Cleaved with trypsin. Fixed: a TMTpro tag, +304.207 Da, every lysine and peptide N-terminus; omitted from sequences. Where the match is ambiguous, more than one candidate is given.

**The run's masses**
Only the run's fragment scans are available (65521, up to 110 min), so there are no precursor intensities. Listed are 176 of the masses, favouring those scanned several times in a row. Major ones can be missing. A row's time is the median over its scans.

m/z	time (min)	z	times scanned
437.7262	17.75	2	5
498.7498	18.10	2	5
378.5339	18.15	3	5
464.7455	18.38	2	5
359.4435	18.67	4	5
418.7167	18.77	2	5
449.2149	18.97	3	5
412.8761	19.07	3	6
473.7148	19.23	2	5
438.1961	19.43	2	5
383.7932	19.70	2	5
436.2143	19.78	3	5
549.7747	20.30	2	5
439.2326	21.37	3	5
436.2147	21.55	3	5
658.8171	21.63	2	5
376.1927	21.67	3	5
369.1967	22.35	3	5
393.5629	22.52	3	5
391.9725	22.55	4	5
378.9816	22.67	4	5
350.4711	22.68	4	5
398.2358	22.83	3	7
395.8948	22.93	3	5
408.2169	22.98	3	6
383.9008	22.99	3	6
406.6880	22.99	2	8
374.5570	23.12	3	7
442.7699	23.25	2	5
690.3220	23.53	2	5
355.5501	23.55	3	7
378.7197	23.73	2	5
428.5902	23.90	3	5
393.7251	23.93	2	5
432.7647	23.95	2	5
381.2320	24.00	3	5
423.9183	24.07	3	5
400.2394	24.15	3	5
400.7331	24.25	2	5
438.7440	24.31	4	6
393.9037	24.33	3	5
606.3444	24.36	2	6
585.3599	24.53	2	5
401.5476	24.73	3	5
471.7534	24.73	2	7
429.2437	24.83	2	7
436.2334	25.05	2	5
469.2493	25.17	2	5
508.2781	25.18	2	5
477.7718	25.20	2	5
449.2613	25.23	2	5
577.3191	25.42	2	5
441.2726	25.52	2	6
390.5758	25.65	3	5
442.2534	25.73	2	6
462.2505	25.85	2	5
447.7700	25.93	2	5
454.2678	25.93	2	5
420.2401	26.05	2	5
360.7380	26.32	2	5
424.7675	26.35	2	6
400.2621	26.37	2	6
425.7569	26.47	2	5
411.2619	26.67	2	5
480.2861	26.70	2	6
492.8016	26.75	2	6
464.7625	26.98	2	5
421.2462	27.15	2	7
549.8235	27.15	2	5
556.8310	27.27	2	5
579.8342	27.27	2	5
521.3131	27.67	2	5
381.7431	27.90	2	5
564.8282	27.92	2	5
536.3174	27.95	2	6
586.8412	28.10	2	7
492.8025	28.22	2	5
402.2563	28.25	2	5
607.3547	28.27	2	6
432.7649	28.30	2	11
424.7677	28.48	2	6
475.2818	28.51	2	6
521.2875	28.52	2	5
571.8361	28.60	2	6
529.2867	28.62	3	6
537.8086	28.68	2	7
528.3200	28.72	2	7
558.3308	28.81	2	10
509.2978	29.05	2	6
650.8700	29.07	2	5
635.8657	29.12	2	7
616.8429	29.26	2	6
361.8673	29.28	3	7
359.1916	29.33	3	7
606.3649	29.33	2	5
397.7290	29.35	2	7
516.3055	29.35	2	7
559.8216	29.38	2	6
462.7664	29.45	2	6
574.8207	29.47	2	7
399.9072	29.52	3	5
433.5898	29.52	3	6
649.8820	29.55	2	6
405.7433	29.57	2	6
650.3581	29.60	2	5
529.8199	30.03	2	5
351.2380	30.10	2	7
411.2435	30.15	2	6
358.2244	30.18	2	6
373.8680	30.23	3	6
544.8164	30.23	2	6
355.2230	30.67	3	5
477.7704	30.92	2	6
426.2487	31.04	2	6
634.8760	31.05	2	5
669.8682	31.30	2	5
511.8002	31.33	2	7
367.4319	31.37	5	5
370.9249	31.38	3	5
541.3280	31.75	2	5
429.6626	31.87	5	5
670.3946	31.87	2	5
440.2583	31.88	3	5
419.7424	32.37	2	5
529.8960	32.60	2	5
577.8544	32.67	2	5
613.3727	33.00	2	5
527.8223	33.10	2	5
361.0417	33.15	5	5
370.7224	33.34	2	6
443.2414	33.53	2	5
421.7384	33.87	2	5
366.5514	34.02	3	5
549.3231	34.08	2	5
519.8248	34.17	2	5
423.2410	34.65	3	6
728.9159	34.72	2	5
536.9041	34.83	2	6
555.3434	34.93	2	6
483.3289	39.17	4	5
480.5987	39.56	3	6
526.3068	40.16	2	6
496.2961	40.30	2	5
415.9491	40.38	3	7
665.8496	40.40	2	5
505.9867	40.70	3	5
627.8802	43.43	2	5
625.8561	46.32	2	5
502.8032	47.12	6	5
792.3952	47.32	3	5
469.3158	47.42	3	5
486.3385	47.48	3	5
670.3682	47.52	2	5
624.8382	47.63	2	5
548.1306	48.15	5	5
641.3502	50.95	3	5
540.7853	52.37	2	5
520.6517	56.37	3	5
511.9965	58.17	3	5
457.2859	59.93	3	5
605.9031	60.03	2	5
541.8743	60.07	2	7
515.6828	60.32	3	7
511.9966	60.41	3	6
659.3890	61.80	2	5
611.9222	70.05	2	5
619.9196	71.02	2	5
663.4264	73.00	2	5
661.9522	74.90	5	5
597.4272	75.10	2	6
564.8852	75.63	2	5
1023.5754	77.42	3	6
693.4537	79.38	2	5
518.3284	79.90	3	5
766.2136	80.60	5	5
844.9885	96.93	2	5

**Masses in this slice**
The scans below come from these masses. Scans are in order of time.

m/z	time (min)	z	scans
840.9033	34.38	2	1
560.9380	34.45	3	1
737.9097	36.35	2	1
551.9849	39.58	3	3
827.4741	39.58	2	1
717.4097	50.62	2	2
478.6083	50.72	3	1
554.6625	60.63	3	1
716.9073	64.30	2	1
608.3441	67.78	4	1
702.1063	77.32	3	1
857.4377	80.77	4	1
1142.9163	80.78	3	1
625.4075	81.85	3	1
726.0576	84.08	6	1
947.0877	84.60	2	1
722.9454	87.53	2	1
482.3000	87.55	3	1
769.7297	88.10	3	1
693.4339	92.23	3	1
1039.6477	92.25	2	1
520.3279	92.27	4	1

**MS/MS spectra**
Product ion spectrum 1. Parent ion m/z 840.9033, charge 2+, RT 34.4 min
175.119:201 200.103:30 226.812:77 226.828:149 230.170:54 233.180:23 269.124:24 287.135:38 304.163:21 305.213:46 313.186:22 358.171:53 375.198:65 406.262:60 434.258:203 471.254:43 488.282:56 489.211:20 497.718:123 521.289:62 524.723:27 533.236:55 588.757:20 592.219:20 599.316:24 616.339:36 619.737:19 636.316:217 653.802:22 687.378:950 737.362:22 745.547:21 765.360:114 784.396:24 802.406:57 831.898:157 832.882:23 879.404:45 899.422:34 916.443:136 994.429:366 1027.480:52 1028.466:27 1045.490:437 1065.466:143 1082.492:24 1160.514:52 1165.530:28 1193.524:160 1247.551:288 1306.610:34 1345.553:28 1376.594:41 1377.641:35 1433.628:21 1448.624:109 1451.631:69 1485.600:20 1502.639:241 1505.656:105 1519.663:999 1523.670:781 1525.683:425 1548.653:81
Sequence: ESDENDAQIAER
Assignment confidence: secure
Assignments:
| m/z | ion |
|---|---|
| 687.378 | y6 |
| 1045.490 | y9 |
| 994.429 | b6 |
| 1247.551 | y11 |
| 636.316 | b3 |
| 434.258 | b1 |
| 175.119 | y1 |
| 1193.524 | b8 |
| 831.898 | p-H2O 2+ |
| 1065.466 | b7 |
| 916.443 | y8 |
| 765.360 | b4 |
| 375.198 | y3 |
| 521.289 | b2 |
| 406.262 | a1 |
| 802.406 | y7 |
| 488.282 | y4 |
| 358.171 | y3-NH3 |
| 1160.514 | y10 |
| 1027.480 | y9-H2O |
| 305.213 | intact tag |
| 879.404 | b5 |
| 471.254 | y4-NH3 |
| 287.135 | y2-NH3 |
| 616.339 | y5 |
| 1377.641 | b10 |
| 899.422 | y8-NH3 |
| 1306.610 | b9 |
| 200.103 | int(AQ) |
| 1165.530 | a8 |
| 1028.466 | y9-NH3 |
| 784.396 | y7-H2O |
| 599.316 | y5-NH3 |
| 737.362 | a4 |
| 313.186 | int(AQI) |
| 304.163 | y2 |

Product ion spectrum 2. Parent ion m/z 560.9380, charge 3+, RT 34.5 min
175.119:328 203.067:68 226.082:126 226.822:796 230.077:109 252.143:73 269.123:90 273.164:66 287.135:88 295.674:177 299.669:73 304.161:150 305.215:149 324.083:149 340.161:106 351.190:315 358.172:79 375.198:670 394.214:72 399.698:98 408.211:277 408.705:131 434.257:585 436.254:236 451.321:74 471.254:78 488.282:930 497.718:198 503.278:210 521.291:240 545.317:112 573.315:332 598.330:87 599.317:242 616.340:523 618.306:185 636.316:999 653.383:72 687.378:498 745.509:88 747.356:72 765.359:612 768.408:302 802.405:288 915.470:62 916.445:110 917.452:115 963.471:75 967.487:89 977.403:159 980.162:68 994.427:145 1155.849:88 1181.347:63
The same neutral mass as scan 1, at another charge and at about the same time. The peaks in common include scan 1's y1, y2, y3, y4, y5, y6, y7 and y8.
Sequence: ESDENDAQIAER
Assignment confidence: secure
Assignments:
| m/z | ion |
|---|---|
| 636.316 | b3 |
| 488.282 | y4 |
| 375.198 | y3 |
| 765.359 | b4 |
| 434.257 | b1 |
| 616.340 | y5 |
| 687.378 | y6 |
| 175.119 | y1 |
| 802.405 | y7 |
| 599.317 | y5-NH3 |
| 521.291 | b2 |
| 503.278 | b2-H2O |
| 618.306 | b3-H2O |
| 977.403 | b6-NH3 |
| 304.161 | y2 |
| 305.215 | intact tag |
| 994.427 | b6 |
| 917.452 | y8 isotope |
| 916.445 | y8 |
| 230.077 | int(ND) |
| 287.135 | y2-NH3 |
| 598.330 | y5-H2O |
| 358.172 | y3-NH3 |
| 471.254 | y4-NH3 |
| 299.669 | y5-H2O 2+ |
| 203.067 | int(SD) |

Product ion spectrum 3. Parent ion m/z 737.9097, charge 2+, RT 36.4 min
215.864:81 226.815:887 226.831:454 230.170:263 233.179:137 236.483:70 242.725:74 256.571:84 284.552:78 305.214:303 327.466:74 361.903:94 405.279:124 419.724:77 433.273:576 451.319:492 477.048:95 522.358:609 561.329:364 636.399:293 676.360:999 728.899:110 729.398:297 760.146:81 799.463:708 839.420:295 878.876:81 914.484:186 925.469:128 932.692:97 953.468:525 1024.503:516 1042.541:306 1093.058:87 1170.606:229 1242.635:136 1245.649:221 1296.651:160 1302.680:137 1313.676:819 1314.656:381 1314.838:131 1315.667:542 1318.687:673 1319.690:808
Sequence: QQDYNAK
Assignment confidence: secure
Assignments:
| m/z | ion |
|---|---|
| 676.360 | b3 |
| 799.463 | y4 |
| 522.358 | y2 |
| 433.273 | b1 |
| 953.468 | b5 |
| 1024.503 | b6 |
| 451.319 | y1 |
| 561.329 | b2 |
| 1042.541 | y6 |
| 305.214 | intact tag |
| 729.398 | p-NH3 2+ |
| 839.420 | b4 |
| 636.399 | y3 |
| 914.484 | y5 |
| 925.469 | a5 |
| 405.279 | a1 |
| 728.899 | p-H2O 2+ |

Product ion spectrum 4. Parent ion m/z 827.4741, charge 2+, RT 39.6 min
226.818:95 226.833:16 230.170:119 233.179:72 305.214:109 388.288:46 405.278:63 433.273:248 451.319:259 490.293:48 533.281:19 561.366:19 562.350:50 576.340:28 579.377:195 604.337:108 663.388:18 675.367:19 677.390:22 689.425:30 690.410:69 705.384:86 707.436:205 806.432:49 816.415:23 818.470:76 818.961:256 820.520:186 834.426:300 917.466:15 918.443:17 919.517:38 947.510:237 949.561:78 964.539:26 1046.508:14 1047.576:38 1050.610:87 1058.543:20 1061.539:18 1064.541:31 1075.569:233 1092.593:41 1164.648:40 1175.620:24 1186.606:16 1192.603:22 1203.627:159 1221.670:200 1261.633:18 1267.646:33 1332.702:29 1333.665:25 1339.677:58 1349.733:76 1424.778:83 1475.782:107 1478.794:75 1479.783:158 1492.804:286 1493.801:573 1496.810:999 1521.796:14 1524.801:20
Sequence: QGNTELQQK
Assignment confidence: secure
Assignments:
| m/z | ion |
|---|---|
| 834.426 | b5 |
| 451.319 | y1 |
| 818.961 | p-NH3 2+ |
| 433.273 | b1 |
| 947.510 | b6 |
| 1075.569 | b7 |
| 707.436 | y3 |
| 1221.670 | y8 |
| 579.377 | y2 |
| 820.520 | y4 |
| 1203.627 | b8 |
| 305.214 | intact tag |
| 604.337 | b3 |
| 1050.610 | y6 |
| 705.384 | b4 |
| 949.561 | y5 |
| 818.470 | p-H2O 2+ |
| 690.410 | y3-NH3 |
| 405.278 | a1 |
| 562.350 | y2-NH3 |
| 806.432 | a5 |
| 490.293 | b2 |
| 1164.648 | y7 |
| 919.517 | a6 |
| 1047.576 | a7 |
| 689.425 | y3-H2O |
| 576.340 | a3 |
| 816.415 | b5-H2O |
| 677.390 | a4 |
| 1058.543 | b7-NH3 |
| 561.366 | y2-H2O |
| 1186.606 | b8-NH3 |

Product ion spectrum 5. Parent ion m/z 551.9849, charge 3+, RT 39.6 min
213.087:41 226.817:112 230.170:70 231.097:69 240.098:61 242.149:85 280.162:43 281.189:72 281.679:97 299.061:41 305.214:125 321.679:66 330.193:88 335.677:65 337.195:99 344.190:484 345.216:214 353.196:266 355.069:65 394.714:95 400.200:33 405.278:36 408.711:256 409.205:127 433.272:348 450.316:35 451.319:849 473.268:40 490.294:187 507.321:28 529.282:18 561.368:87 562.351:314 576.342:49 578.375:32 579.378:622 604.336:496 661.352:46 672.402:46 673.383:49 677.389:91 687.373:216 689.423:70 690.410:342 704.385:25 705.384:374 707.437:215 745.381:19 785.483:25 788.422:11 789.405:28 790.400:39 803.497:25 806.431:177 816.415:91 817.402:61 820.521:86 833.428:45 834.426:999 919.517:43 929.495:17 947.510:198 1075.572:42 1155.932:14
The same neutral mass as scan 4, in a different charge state and at about the same time. Recurring here: scan 4's b4, b5, b6, b7, y1, y2, y3 and y4.
Sequence: QGNTELQQK
Assignment confidence: secure
Assignments:
| m/z | ion |
|---|---|
| 834.426 | b5 |
| 451.319 | y1 |
| 579.378 | y2 |
| 604.336 | b3 |
| 705.384 | b4 |
| 433.272 | b1 |
| 690.410 | y3-NH3 |
| 562.351 | y2-NH3 |
| 687.373 | b4-H2O |
| 707.437 | y3 |
| 947.510 | b6 |
| 490.294 | b2 |
| 806.431 | a5 |
| 305.214 | intact tag |
| 281.679 | y2-NH3 2+ |
| 816.415 | b5-H2O |
| 677.389 | a4 |
| 561.368 | y2-H2O |
| 820.521 | y4 |
| 242.149 | int(LQ) |
| 689.423 | y3-H2O |
| 231.097 | int(TE) |
| 817.402 | b5-NH3 |
| 576.342 | a3 |
| 919.517 | a6 |
| 1075.572 | b7 |
| 213.087 | int(TE-H2O) |
| 473.268 | b2-NH3 |
| 405.278 | a1 |
| 803.497 | y4-NH3 |
| 929.495 | b6-H2O |

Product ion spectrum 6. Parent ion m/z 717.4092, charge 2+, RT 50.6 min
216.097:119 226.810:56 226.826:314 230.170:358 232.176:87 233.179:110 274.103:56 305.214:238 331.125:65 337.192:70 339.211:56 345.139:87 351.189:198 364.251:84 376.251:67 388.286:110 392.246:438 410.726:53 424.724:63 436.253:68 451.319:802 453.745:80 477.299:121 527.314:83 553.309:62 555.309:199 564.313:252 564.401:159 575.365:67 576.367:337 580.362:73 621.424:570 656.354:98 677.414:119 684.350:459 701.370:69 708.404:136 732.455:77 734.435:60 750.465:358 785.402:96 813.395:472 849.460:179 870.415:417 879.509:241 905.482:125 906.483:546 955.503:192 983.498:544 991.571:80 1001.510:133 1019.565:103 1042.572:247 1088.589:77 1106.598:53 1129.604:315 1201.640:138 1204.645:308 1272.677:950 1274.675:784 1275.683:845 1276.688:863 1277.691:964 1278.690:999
Sequence: SYEEGLK
Assignment confidence: secure
Assignments:
| m/z | ion |
|---|---|
| 451.319 | y1 |
| 621.424 | y3 |
| 983.498 | b6 |
| 813.395 | b4 |
| 684.350 | b3 |
| 392.246 | b1 |
| 870.415 | b5 |
| 750.465 | y4 |
| 1042.572 | y6 |
| 879.509 | y5 |
| 305.214 | intact tag |
| 555.309 | b2 |
| 955.503 | a6 |
| 564.401 | y2 |
| 708.404 | p-H2O 2+ |
| 656.354 | a3 |
| 785.402 | a4 |
| 364.251 | a1 |
| 527.314 | a2 |
| 732.455 | y4-H2O |

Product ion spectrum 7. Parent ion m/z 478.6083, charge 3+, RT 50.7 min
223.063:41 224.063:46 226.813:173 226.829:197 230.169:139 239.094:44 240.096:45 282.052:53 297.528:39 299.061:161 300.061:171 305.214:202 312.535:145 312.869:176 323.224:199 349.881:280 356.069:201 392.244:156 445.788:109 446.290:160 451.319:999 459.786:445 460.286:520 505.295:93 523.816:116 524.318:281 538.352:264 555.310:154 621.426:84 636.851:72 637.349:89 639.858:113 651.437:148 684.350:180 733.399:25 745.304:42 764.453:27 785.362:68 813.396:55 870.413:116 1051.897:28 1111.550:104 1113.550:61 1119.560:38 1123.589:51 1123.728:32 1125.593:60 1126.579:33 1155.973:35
Same neutral mass as scan 6, at another charge and at about the same time. Shared peaks include that scan's b1, b2, b3, b4, b5, y1 and y3.
Sequence: SYEEGLK
Assignment confidence: secure
Assignments:
| m/z | ion |
|---|---|
| 451.319 | y1 |
| 305.214 | intact tag |
| 684.350 | b3 |
| 392.244 | b1 |
| 555.310 | b2 |
| 870.413 | b5 |
| 621.426 | y3 |
| 813.396 | b4 |

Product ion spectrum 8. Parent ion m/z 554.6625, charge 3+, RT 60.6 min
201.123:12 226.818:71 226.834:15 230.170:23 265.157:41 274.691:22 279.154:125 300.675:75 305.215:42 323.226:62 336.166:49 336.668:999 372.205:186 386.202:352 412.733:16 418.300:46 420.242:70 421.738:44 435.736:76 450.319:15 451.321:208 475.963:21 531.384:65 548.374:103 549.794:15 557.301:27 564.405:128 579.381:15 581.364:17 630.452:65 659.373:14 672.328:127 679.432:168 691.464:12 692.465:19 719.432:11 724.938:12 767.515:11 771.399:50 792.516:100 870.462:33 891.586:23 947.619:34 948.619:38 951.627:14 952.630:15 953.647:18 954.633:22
Sequence: DHDVVIDIK
Assignment confidence: secure
Assignments:
| m/z | ion |
|---|---|
| 336.668 | b3 2+ |
| 386.202 | b4 2+ |
| 451.321 | y1 |
| 679.432 | y3 |
| 564.405 | y2 |
| 672.328 | b3 |
| 279.154 | b2 2+ |
| 792.516 | y4 |
| 435.736 | b5 2+ |
| 420.242 | b1 |
| 771.399 | b4 |
| 305.215 | intact tag |
| 870.462 | b5 |
| 557.301 | b2 |
| 891.586 | y5 |
| 549.794 | b7 2+ |

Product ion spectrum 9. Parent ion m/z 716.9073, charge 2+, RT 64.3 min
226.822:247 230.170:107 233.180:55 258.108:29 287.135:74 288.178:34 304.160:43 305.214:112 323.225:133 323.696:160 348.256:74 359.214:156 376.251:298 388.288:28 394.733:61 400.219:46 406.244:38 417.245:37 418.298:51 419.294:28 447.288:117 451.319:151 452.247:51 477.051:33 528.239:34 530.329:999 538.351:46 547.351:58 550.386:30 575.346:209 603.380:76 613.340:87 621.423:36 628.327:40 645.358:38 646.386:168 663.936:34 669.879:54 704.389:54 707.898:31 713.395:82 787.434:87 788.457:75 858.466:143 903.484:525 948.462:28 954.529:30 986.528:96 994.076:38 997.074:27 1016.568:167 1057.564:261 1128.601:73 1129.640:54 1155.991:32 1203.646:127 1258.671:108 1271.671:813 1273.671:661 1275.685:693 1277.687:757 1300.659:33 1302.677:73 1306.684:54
Sequence: AAQAAADLIER
Assignment confidence: secure
Assignments:
| m/z | ion |
|---|---|
| 530.329 | y4 |
| 903.484 | b7 |
| 376.251 | b1 |
| 1057.564 | y10 |
| 575.346 | b3 |
| 646.386 | b4 |
| 1016.568 | b8 |
| 858.466 | y8 |
| 447.288 | b2 |
| 305.214 | intact tag |
| 986.528 | y9 |
| 787.434 | y7 |
| 788.457 | b6 |
| 287.135 | y2-NH3 |
| 348.256 | a1 |
| 547.351 | a3 |
| 400.219 | y3-NH3 |
| 304.160 | y2 |
| 628.327 | y5-NH3 |
| 645.358 | y5 |
| 417.245 | y3 |
| 707.898 | p-H2O 2+ |
| 258.108 | int(AAD) |
| 419.294 | a2 |

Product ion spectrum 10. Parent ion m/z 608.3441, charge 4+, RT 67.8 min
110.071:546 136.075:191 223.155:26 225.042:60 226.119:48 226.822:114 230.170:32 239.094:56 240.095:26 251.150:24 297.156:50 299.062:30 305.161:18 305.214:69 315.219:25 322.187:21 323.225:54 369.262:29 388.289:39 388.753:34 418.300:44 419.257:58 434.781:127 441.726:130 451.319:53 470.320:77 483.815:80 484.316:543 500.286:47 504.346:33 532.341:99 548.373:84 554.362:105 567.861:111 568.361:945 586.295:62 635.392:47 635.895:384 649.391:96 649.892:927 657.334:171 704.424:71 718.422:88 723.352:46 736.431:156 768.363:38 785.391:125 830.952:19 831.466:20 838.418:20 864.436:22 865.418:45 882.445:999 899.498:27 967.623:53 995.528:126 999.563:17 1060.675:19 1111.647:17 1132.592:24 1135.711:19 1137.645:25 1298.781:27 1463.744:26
Sequence: KMVPAYHLPQAYTFR
Assignment confidence: secure
Assignments:
| m/z | ion |
|---|---|
| 882.445 | y7 |
| 568.361 | b5 2+ |
| 649.892 | b6 2+ |
| 110.071 | imm. H |
| 484.316 | b3 2+ |
| 136.075 | imm. Y |
| 657.334 | y5 |
| 441.726 | y7 2+ |
| 434.781 | b2 2+ |
| 995.528 | y8 |
| 785.391 | y6 |
| 718.422 | b7 2+ |
| 305.214 | intact tag |
| 586.295 | y4 |
| 967.623 | b3 |
| 297.156 | int(PQA) |
| 226.119 | int(PQ) |
| 865.418 | y7-NH3 |
| 768.363 | y6-NH3 |
| 369.262 | b1 2+ |
| 1298.781 | b6 |
| 223.155 | int(HL-CO) |
| 1463.744 | y12 |
| 251.150 | int(HL) |
| 1132.592 | y9 |
| 864.436 | y7-H2O |
| 322.187 | y2 |
| 838.418 | y14-H2O 2+ |
| 1135.711 | b5 |
| 305.161 | y2-NH3 |

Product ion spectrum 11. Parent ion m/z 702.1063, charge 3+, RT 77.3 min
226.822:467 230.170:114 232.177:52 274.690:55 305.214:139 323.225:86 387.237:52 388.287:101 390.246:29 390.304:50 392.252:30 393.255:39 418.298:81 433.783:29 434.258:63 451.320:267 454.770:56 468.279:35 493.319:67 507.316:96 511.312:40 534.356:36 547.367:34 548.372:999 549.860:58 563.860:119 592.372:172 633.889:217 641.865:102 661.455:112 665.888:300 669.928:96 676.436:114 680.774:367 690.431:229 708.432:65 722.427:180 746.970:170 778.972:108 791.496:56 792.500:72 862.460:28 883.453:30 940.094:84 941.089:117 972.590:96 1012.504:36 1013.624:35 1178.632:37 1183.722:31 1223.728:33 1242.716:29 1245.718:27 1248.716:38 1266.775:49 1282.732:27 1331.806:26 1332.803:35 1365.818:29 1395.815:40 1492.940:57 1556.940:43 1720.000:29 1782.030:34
Sequence: EKFLGM(+15.99)IIPK
Assignment confidence: secure
Assignments:
| m/z | ion |
|---|---|
| 548.372 | y2 |
| 680.774 | p-CH4SO 3+ |
| 665.888 | b6 2+ |
| 451.320 | y1 |
| 722.427 | b7 2+ |
| 592.372 | b5 2+ |
| 305.214 | intact tag |
| 563.860 | b4 2+ |
| 661.455 | y3 |
| 778.972 | b8 2+ |
| 507.316 | b3 2+ |
| 434.258 | b1 |
| 1492.940 | b8-CH4SO |
| 274.690 | y2 2+ |
| 1266.775 | b6-CH4SO |
| 1556.940 | b8 |
| 1013.624 | b3 |
| 1183.722 | b5 |
| 433.783 | b2 2+ |

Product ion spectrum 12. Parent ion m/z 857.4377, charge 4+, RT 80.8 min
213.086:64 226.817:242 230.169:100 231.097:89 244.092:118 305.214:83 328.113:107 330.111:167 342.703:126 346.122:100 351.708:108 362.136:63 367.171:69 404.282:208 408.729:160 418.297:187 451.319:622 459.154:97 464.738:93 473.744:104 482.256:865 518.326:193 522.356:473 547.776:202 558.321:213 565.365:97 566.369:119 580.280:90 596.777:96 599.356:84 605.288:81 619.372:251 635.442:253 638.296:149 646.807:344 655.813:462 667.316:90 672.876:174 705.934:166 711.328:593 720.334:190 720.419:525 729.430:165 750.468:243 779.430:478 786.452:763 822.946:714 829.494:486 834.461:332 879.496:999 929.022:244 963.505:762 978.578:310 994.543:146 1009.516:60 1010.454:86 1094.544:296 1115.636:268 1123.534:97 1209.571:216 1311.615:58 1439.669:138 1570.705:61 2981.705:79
Sequence: VNTTNEMDTEMVISGGVTQHVEDLAK
Assignment confidence: secure
Assignments:
| m/z | ion |
|---|---|
| 963.505 | b6 |
| 822.946 | y13 2+ |
| 451.319 | y1 |
| 720.419 | b4 |
| 779.430 | y12 2+ |
| 522.356 | y2 |
| 834.461 | b5 |
| 978.578 | y6 |
| 1094.544 | b7 |
| 1115.636 | y7 |
| 635.442 | y3 |
| 619.372 | b3 |
| 929.022 | y15 2+ |
| 750.468 | y4 |
| 1209.571 | b8 |
| 558.321 | y7 2+ |
| 404.282 | b1 |
| 518.326 | b2 |
| 672.876 | y9 2+ |
| 994.543 | y16 2+ |
| 1439.669 | b10 |
| 244.092 | int(NE) |
| 328.113 | int(DTE-H2O) |
| 346.122 | int(DTE) |
| 231.097 | int(TE) |
| 305.214 | intact tag |
| 367.171 | int(TQH) |
| 213.086 | int(TE-H2O) |
| 362.136 | int(TEM) |
| 1570.705 | b11 |

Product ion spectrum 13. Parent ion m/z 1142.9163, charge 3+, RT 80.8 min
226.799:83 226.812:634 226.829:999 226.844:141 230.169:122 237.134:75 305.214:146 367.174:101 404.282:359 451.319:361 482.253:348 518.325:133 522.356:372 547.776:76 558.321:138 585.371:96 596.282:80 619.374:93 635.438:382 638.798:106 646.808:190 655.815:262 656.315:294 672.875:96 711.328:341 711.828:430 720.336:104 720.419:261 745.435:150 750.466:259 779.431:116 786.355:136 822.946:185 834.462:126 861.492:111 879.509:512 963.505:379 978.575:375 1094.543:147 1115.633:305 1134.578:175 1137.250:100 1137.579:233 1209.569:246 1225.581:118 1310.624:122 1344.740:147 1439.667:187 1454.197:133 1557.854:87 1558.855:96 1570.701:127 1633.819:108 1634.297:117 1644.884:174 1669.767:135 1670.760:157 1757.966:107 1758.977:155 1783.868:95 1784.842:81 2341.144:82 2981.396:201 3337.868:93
Same neutral mass as scan 12, at another charge and at about the same time. Shared peaks include scan 12's y3, y4, y6, y7, y7 2+, y9 2+, y12 2+ and y13 2+.
Sequence: VNTTNEMDTEMVISGGVTQHVEDLAK
Assignment confidence: secure
Assignments:
| m/z | ion |
|---|---|
| 879.509 | y5 |
| 635.438 | y3 |
| 963.505 | b6 |
| 978.575 | y6 |
| 522.356 | y2 |
| 451.319 | y1 |
| 404.282 | b1 |
| 1115.633 | y7 |
| 720.419 | b4 |
| 750.466 | y4 |
| 1209.569 | b8 |
| 1439.667 | b10 |
| 822.946 | y13 2+ |
| 1644.884 | y13 |
| 1670.760 | b12 isotope |
| 1758.977 | y14 isotope |
| 1344.740 | y9 |
| 1094.543 | b7 |
| 305.214 | intact tag |
| 558.321 | y7 2+ |
| 1669.767 | b12 |
| 518.325 | b2 |
| 1570.701 | b11 |
| 834.462 | b5 |
| 1310.624 | b9 |
| 779.431 | y12 2+ |
| 861.492 | y5-H2O |
| 1757.966 | y14 |
| 367.174 | int(TQH) |
| 672.875 | y9 2+ |
| 1558.855 | y12 isotope |
| 619.374 | b3 |
| 1557.854 | y12 |
| 237.134 | int(HV) |

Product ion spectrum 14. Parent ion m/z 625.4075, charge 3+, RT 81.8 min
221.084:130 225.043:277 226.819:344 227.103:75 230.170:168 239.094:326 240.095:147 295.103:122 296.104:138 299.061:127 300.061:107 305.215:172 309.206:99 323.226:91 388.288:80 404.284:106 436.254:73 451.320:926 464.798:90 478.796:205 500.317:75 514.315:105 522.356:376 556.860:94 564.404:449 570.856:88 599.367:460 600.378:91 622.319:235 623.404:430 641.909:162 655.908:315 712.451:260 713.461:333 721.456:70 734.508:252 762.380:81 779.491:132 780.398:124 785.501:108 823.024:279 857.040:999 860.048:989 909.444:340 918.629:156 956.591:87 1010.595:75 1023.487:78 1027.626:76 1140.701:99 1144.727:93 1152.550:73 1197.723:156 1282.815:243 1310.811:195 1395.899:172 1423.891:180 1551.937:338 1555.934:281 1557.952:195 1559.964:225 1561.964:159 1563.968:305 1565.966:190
Sequence: VGRLPEALGILK
Assignment confidence: secure
Assignments:
| m/z | ion |
|---|---|
| 451.320 | y1 |
| 599.367 | b9 2+ |
| 564.404 | y2 |
| 713.461 | b4-NH3 |
| 655.908 | b10 2+ |
| 712.451 | b11 2+ |
| 734.508 | y4 |
| 1282.815 | a10 |
| 478.796 | b6 2+ |
| 1310.811 | b10 |
| 1423.891 | b11 |
| 1395.899 | y10-H2O |
| 305.215 | intact tag |
| 1197.723 | b9 |
| 918.629 | y6 |
| 404.284 | b1 |
| 514.315 | b7 2+ |
| 1140.701 | b8 |
| 309.206 | b3 2+ |
| 1144.727 | y8 |
| 600.378 | b3-NH3 |
| 570.856 | b8 2+ |
| 956.591 | b6 |
| 1027.626 | b7 |
| 1010.595 | b7-NH3 |

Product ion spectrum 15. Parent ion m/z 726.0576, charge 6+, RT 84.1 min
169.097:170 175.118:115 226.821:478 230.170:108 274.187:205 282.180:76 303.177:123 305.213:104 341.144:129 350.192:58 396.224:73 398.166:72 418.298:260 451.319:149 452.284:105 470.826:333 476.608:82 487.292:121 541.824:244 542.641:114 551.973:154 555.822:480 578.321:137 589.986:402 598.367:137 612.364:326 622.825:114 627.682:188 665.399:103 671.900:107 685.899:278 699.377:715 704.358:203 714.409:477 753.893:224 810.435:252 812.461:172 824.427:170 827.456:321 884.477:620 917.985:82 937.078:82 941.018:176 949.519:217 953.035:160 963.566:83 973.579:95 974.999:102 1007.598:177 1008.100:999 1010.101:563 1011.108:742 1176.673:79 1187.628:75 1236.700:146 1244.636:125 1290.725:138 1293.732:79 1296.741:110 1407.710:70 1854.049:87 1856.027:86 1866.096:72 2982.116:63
Sequence: LFLTHGHLFGPENLPALNQNDVLVYGHTHLPVAEQR
Assignment confidence: secure
Assignments:
| m/z | ion |
|---|---|
| 699.377 | y6 |
| 884.477 | b13 2+ |
| 555.822 | b7 2+ |
| 714.409 | b10 2+ |
| 589.986 | b13 3+ |
| 612.364 | b8 2+ |
| 827.456 | b12 2+ |
| 685.899 | b9 2+ |
| 418.298 | b1 |
| 810.435 | y14 2+ |
| 753.893 | y13 2+ |
| 949.519 | y8 |
| 704.358 | y12 2+ |
| 627.682 | b14 3+ |
| 941.018 | b14 2+ |
| 812.461 | y7 |
| 824.427 | y22 3+ |
| 169.097 | int(PA) |
| 551.973 | b12 3+ |
| 341.144 | int(PEN) |
| 1244.636 | y11 |
| 303.177 | y2 |
| 487.292 | b6 2+ |
| 175.118 | y1 |
| 622.825 | y11 2+ |
| 305.213 | intact tag |
| 973.579 | b6 |
| 476.608 | b10 3+ |
| 282.180 | int(LPA) |
| 1187.628 | y10 |
| 396.224 | int(NLPA) |
| 398.166 | int(GPEN) |
| 1407.710 | y12 |
| 350.192 | y6 2+ |

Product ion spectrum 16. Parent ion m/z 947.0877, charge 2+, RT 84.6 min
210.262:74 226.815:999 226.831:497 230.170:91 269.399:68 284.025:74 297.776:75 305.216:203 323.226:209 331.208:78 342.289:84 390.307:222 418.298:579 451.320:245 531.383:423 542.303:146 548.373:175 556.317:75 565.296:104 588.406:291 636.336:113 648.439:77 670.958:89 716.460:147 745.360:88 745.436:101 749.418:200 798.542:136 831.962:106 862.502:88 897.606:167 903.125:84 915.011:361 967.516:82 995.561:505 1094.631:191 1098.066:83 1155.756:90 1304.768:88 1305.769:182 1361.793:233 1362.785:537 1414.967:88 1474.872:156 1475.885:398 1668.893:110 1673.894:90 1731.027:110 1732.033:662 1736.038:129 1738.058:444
Sequence: LLGPIVPGTVVPNGVR via the M+1 peak
Assignment confidence: probable
Assignments:
| m/z | ion |
|---|---|
| 418.298 | b1 |
| 1362.785 | y14 isotope |
| 995.561 | y10 |
| 531.383 | b2 |
| 1475.885 | y15 isotope |
| 588.406 | b3 |
| 1361.793 | y14 |
| 390.307 | a1 |
| 305.216 | intact tag |
| 1094.631 | y11 |
| 1305.769 | y13 isotope |
| 897.606 | b6 |
| 1474.872 | y15 |
| 542.303 | y5 |
| 798.542 | b5 |
| 1304.768 | y13 |
| 331.208 | y3 |

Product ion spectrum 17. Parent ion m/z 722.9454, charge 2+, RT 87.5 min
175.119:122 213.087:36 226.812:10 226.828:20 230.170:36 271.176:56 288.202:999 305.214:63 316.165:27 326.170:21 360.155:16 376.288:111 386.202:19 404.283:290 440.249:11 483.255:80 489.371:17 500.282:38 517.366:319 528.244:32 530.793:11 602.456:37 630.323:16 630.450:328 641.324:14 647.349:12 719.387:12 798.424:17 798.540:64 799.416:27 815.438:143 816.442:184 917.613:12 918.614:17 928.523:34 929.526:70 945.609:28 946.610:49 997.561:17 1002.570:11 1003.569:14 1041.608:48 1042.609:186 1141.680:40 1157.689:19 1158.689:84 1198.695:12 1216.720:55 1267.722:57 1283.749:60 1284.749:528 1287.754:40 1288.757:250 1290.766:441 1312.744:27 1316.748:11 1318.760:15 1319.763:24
Sequence: VLLPAFPDIR
Assignment confidence: secure
Assignments:
| m/z | ion |
|---|---|
| 288.202 | y2 |
| 630.450 | b3 |
| 517.366 | b2 |
| 404.283 | b1 |
| 815.438 | y7 |
| 175.119 | y1 |
| 376.288 | a1 |
| 483.255 | y4-NH3 |
| 798.540 | b5 |
| 305.214 | intact tag |
| 271.176 | y2-NH3 |
| 1041.608 | y9 |
| 500.282 | y4 |
| 602.456 | a3 |
| 213.087 | int(PD) |
| 928.523 | y8 |
| 528.244 | int(PAFPD) |
| 945.609 | b6 |
| 316.165 | int(PAF) |
| 326.170 | int(PDI) |
| 386.202 | y3-NH3 |
| 1157.689 | b8 |
| 489.371 | a2 |
| 360.155 | int(FPD) |
| 630.323 | y5-NH3 |
| 641.324 | int(PAFPDI) |
| 647.349 | y5 |
| 917.613 | a6 |

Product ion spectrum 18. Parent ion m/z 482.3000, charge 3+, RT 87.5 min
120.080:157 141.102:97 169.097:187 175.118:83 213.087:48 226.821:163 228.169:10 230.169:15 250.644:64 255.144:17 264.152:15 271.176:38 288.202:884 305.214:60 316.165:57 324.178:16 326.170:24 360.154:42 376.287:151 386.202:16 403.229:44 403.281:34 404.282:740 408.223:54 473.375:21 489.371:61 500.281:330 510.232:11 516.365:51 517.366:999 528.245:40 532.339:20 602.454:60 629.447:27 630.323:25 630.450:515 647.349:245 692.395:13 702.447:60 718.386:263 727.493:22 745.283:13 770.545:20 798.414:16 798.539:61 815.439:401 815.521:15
The same neutral mass as scan 17, at another charge and at about the same time. Shared peaks include scan 17's b2, b3, b5, y1, y2, y4, y5 and y7.
Sequence: VLLPAFPDIR
Assignment confidence: secure
Assignments:
| m/z | ion |
|---|---|
| 517.366 | b2 |
| 288.202 | y2 |
| 404.282 | b1 |
| 630.450 | b3 |
| 815.439 | y7 |
| 500.281 | y4 |
| 718.386 | y6 |
| 647.349 | y5 |
| 169.097 | int(PA) |
| 120.080 | imm. F |
| 376.287 | a1 |
| 141.102 | int(PA-CO) |
| 175.118 | y1 |
| 250.644 | y4 2+ |
| 798.539 | b5 |
| 489.371 | a2 |
| 305.214 | intact tag |
| 602.454 | a3 |
| 316.165 | int(PAF) |
| 408.223 | y7 2+ |
| 213.087 | int(PD) |
| 403.229 | y3 |
| 360.154 | int(FPD) |
| 528.245 | int(PAFPD) |
| 271.176 | y2-NH3 |
| 630.323 | y5-NH3 |
| 326.170 | int(PDI) |
| 770.545 | a5 |
| 324.178 | y5 2+ |
| 798.414 | y7-NH3 |
| 386.202 | y3-NH3 |

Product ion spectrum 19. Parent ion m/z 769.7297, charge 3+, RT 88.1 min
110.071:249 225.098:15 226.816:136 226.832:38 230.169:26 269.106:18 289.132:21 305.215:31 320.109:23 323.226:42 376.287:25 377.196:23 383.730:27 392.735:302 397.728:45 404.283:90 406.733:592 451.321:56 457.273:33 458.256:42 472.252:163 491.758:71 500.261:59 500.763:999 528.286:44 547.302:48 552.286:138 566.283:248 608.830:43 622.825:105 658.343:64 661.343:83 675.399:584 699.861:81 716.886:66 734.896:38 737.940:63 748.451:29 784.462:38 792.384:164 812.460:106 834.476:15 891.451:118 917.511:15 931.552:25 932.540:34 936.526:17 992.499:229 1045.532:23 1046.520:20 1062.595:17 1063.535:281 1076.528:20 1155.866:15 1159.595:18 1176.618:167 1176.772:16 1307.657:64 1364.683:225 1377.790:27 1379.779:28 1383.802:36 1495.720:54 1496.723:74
Sequence: VVGDHMGMLATVMNGLAMR
Assignment confidence: secure
Assignments:
| m/z | ion |
|---|---|
| 500.763 | b7 2+ |
| 406.733 | b5 2+ |
| 675.399 | b4 |
| 1063.535 | y10 |
| 110.071 | imm. H |
| 566.283 | b8 2+ |
| 992.499 | y9 |
| 1364.683 | y13 |
| 1176.618 | y11 |
| 792.384 | y7 |
| 472.252 | b6 2+ |
| 891.451 | y8 |
| 812.460 | b5 |
| 622.825 | b9 2+ |
| 404.283 | b1 |
| 661.343 | y6 |
| 699.861 | b11-H2O 2+ |
| 1496.723 | y14 isotope |
| 491.758 | b7-H2O 2+ |
| 658.343 | b10 2+ |
| 1307.657 | y12 |
| 1495.720 | y14 |
| 547.302 | y5 |
| 397.728 | b5-H2O 2+ |
| 784.462 | a5 |
| 305.215 | intact tag |
| 376.287 | a1 |
| 1045.532 | y10-H2O |
| 320.109 | int(MGM) |
| 377.196 | y3 |
| 289.132 | y2-NH3 |
| 1046.520 | y10-NH3 |
| 269.106 | int(HM) |
| 1159.595 | y11-NH3 |

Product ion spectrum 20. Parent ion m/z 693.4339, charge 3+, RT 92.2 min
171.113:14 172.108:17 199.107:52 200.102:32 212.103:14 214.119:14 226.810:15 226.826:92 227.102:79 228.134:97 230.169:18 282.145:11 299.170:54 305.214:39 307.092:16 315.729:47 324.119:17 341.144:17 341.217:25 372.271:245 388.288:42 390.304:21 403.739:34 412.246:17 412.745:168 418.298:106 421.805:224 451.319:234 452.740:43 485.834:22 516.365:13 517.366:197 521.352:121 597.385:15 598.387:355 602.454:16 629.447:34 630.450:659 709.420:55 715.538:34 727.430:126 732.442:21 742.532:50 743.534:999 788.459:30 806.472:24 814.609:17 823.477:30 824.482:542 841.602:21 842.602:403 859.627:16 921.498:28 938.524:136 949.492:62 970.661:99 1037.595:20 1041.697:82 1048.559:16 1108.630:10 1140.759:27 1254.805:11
Sequence: LVLLVQAVNPEFK
Assignment confidence: secure
Assignments:
| m/z | ion |
|---|---|
| 743.534 | b4 |
| 630.450 | b3 |
| 824.482 | y4 |
| 842.602 | b5 |
| 598.387 | y2 |
| 451.319 | y1 |
| 517.366 | b2 |
| 412.745 | y4 2+ |
| 938.524 | y5 |
| 727.430 | y3 |
| 418.298 | b1 |
| 970.661 | b6 |
| 228.134 | int(VQ) |
| 1041.697 | b7 |
| 227.102 | int(PE) |
| 709.420 | y3-H2O |
| 299.170 | int(VQA) |
| 199.107 | int(PE-CO) |
| 305.214 | intact tag |
| 403.739 | y4-H2O 2+ |
| 715.538 | a4 |
| 200.102 | int(QA) |
| 921.498 | y5-NH3 |
| 1140.759 | b8 |
| 341.217 | int(LVQ) |
| 806.472 | y4-H2O |
| 390.304 | a1 |
| 1037.595 | y6 |
| 172.108 | int(QA-CO) |
| 814.609 | a5 |
| 341.144 | int(NPE) |
| 602.454 | a3 |
| 214.119 | int(VN) |
| 212.103 | int(NP) |
| 171.113 | int(AV) |
| 1254.805 | b9 |
| 1108.630 | y7 |

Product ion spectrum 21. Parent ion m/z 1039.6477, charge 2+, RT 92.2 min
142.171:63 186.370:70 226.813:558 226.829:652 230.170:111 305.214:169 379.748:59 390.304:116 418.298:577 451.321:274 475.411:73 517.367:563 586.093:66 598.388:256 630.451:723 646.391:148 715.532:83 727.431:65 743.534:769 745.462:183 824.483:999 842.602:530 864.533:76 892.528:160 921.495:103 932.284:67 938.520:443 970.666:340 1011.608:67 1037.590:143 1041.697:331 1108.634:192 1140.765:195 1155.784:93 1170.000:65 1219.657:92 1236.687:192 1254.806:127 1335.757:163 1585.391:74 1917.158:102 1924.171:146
Same neutral mass as scan 20, at another charge and at about the same time. The peaks in common include scan 20's b9, y1, y2, y3, y4, y5, y6 and y7.
Sequence: LVLLVQAVNPEFK
Assignment confidence: secure
Assignments:
| m/z | ion |
|---|---|
| 824.483 | y4 |
| 743.534 | b4 |
| 630.451 | b3 |
| 418.298 | b1 |
| 517.367 | b2 |
| 842.602 | b5 |
| 938.520 | y5 |
| 970.666 | b6 |
| 1041.697 | b7 |
| 451.321 | y1 |
| 598.388 | y2 |
| 1140.765 | b8 |
| 1236.687 | y8 |
| 1108.634 | y7 |
| 305.214 | intact tag |
| 1335.757 | y9 |
| 1037.590 | y6 |
| 1254.806 | b9 |
| 390.304 | a1 |
| 921.495 | y5-NH3 |
| 1219.657 | y8-NH3 |
| 727.431 | y3 |

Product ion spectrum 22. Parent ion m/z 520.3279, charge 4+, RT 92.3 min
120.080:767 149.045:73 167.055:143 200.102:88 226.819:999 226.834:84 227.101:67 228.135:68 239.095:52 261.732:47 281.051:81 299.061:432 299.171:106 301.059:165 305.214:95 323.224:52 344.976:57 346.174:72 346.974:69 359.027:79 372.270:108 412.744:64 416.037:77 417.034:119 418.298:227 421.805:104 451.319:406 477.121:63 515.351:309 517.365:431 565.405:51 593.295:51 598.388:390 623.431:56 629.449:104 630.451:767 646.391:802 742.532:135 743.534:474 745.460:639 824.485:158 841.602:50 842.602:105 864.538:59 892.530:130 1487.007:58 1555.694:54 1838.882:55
The same neutral mass as scan 21, in a different charge state and at about the same time. Recurring here: scan 21's b1, b2, b3, b4, b5, y1, y2 and y4.
Sequence: LVLLVQAVNPEFK
Assignment confidence: secure
Assignments:
| m/z | ion |
|---|---|
| 120.080 | imm. F |
| 630.451 | b3 |
| 743.534 | b4 |
| 517.365 | b2 |
| 451.319 | y1 |
| 598.388 | y2 |
| 418.298 | b1 |
| 824.485 | y4 |
| 299.171 | int(VQA) |
| 842.602 | b5 |
| 305.214 | intact tag |
| 412.744 | y4 2+ |

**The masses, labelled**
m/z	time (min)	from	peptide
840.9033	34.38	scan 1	ESDENDAQIAER
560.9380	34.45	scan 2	ESDENDAQIAER
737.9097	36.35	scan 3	QQDYNAK
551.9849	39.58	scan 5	QGNTELQQK
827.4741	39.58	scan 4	QGNTELQQK
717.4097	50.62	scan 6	SYEEGLK
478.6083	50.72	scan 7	SYEEGLK
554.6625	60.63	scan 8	DHDVVIDIK
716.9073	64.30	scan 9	AAQAAADLIER
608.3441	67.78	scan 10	KMVPAYHLPQAYTFR
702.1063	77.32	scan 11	EKFLGM(+15.99)IIPK
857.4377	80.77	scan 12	VNTTNEMDTEMVISGGVTQHVEDLAK
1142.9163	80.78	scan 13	VNTTNEMDTEMVISGGVTQHVEDLAK
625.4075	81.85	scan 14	VGRLPEALGILK
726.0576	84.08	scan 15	LFLTHGHLFGPENLPALNQNDVLVYGHTHLPVAEQR
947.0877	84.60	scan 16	LLGPIVPGTVVPNGVR via the M+1 peak
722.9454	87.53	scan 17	VLLPAFPDIR
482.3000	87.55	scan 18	VLLPAFPDIR
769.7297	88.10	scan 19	VVGDHMGMLATVMNGLAMR
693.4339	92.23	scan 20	LVLLVQAVNPEFK
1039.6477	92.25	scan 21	LVLLVQAVNPEFK
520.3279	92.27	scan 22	LVLLVQAVNPEFK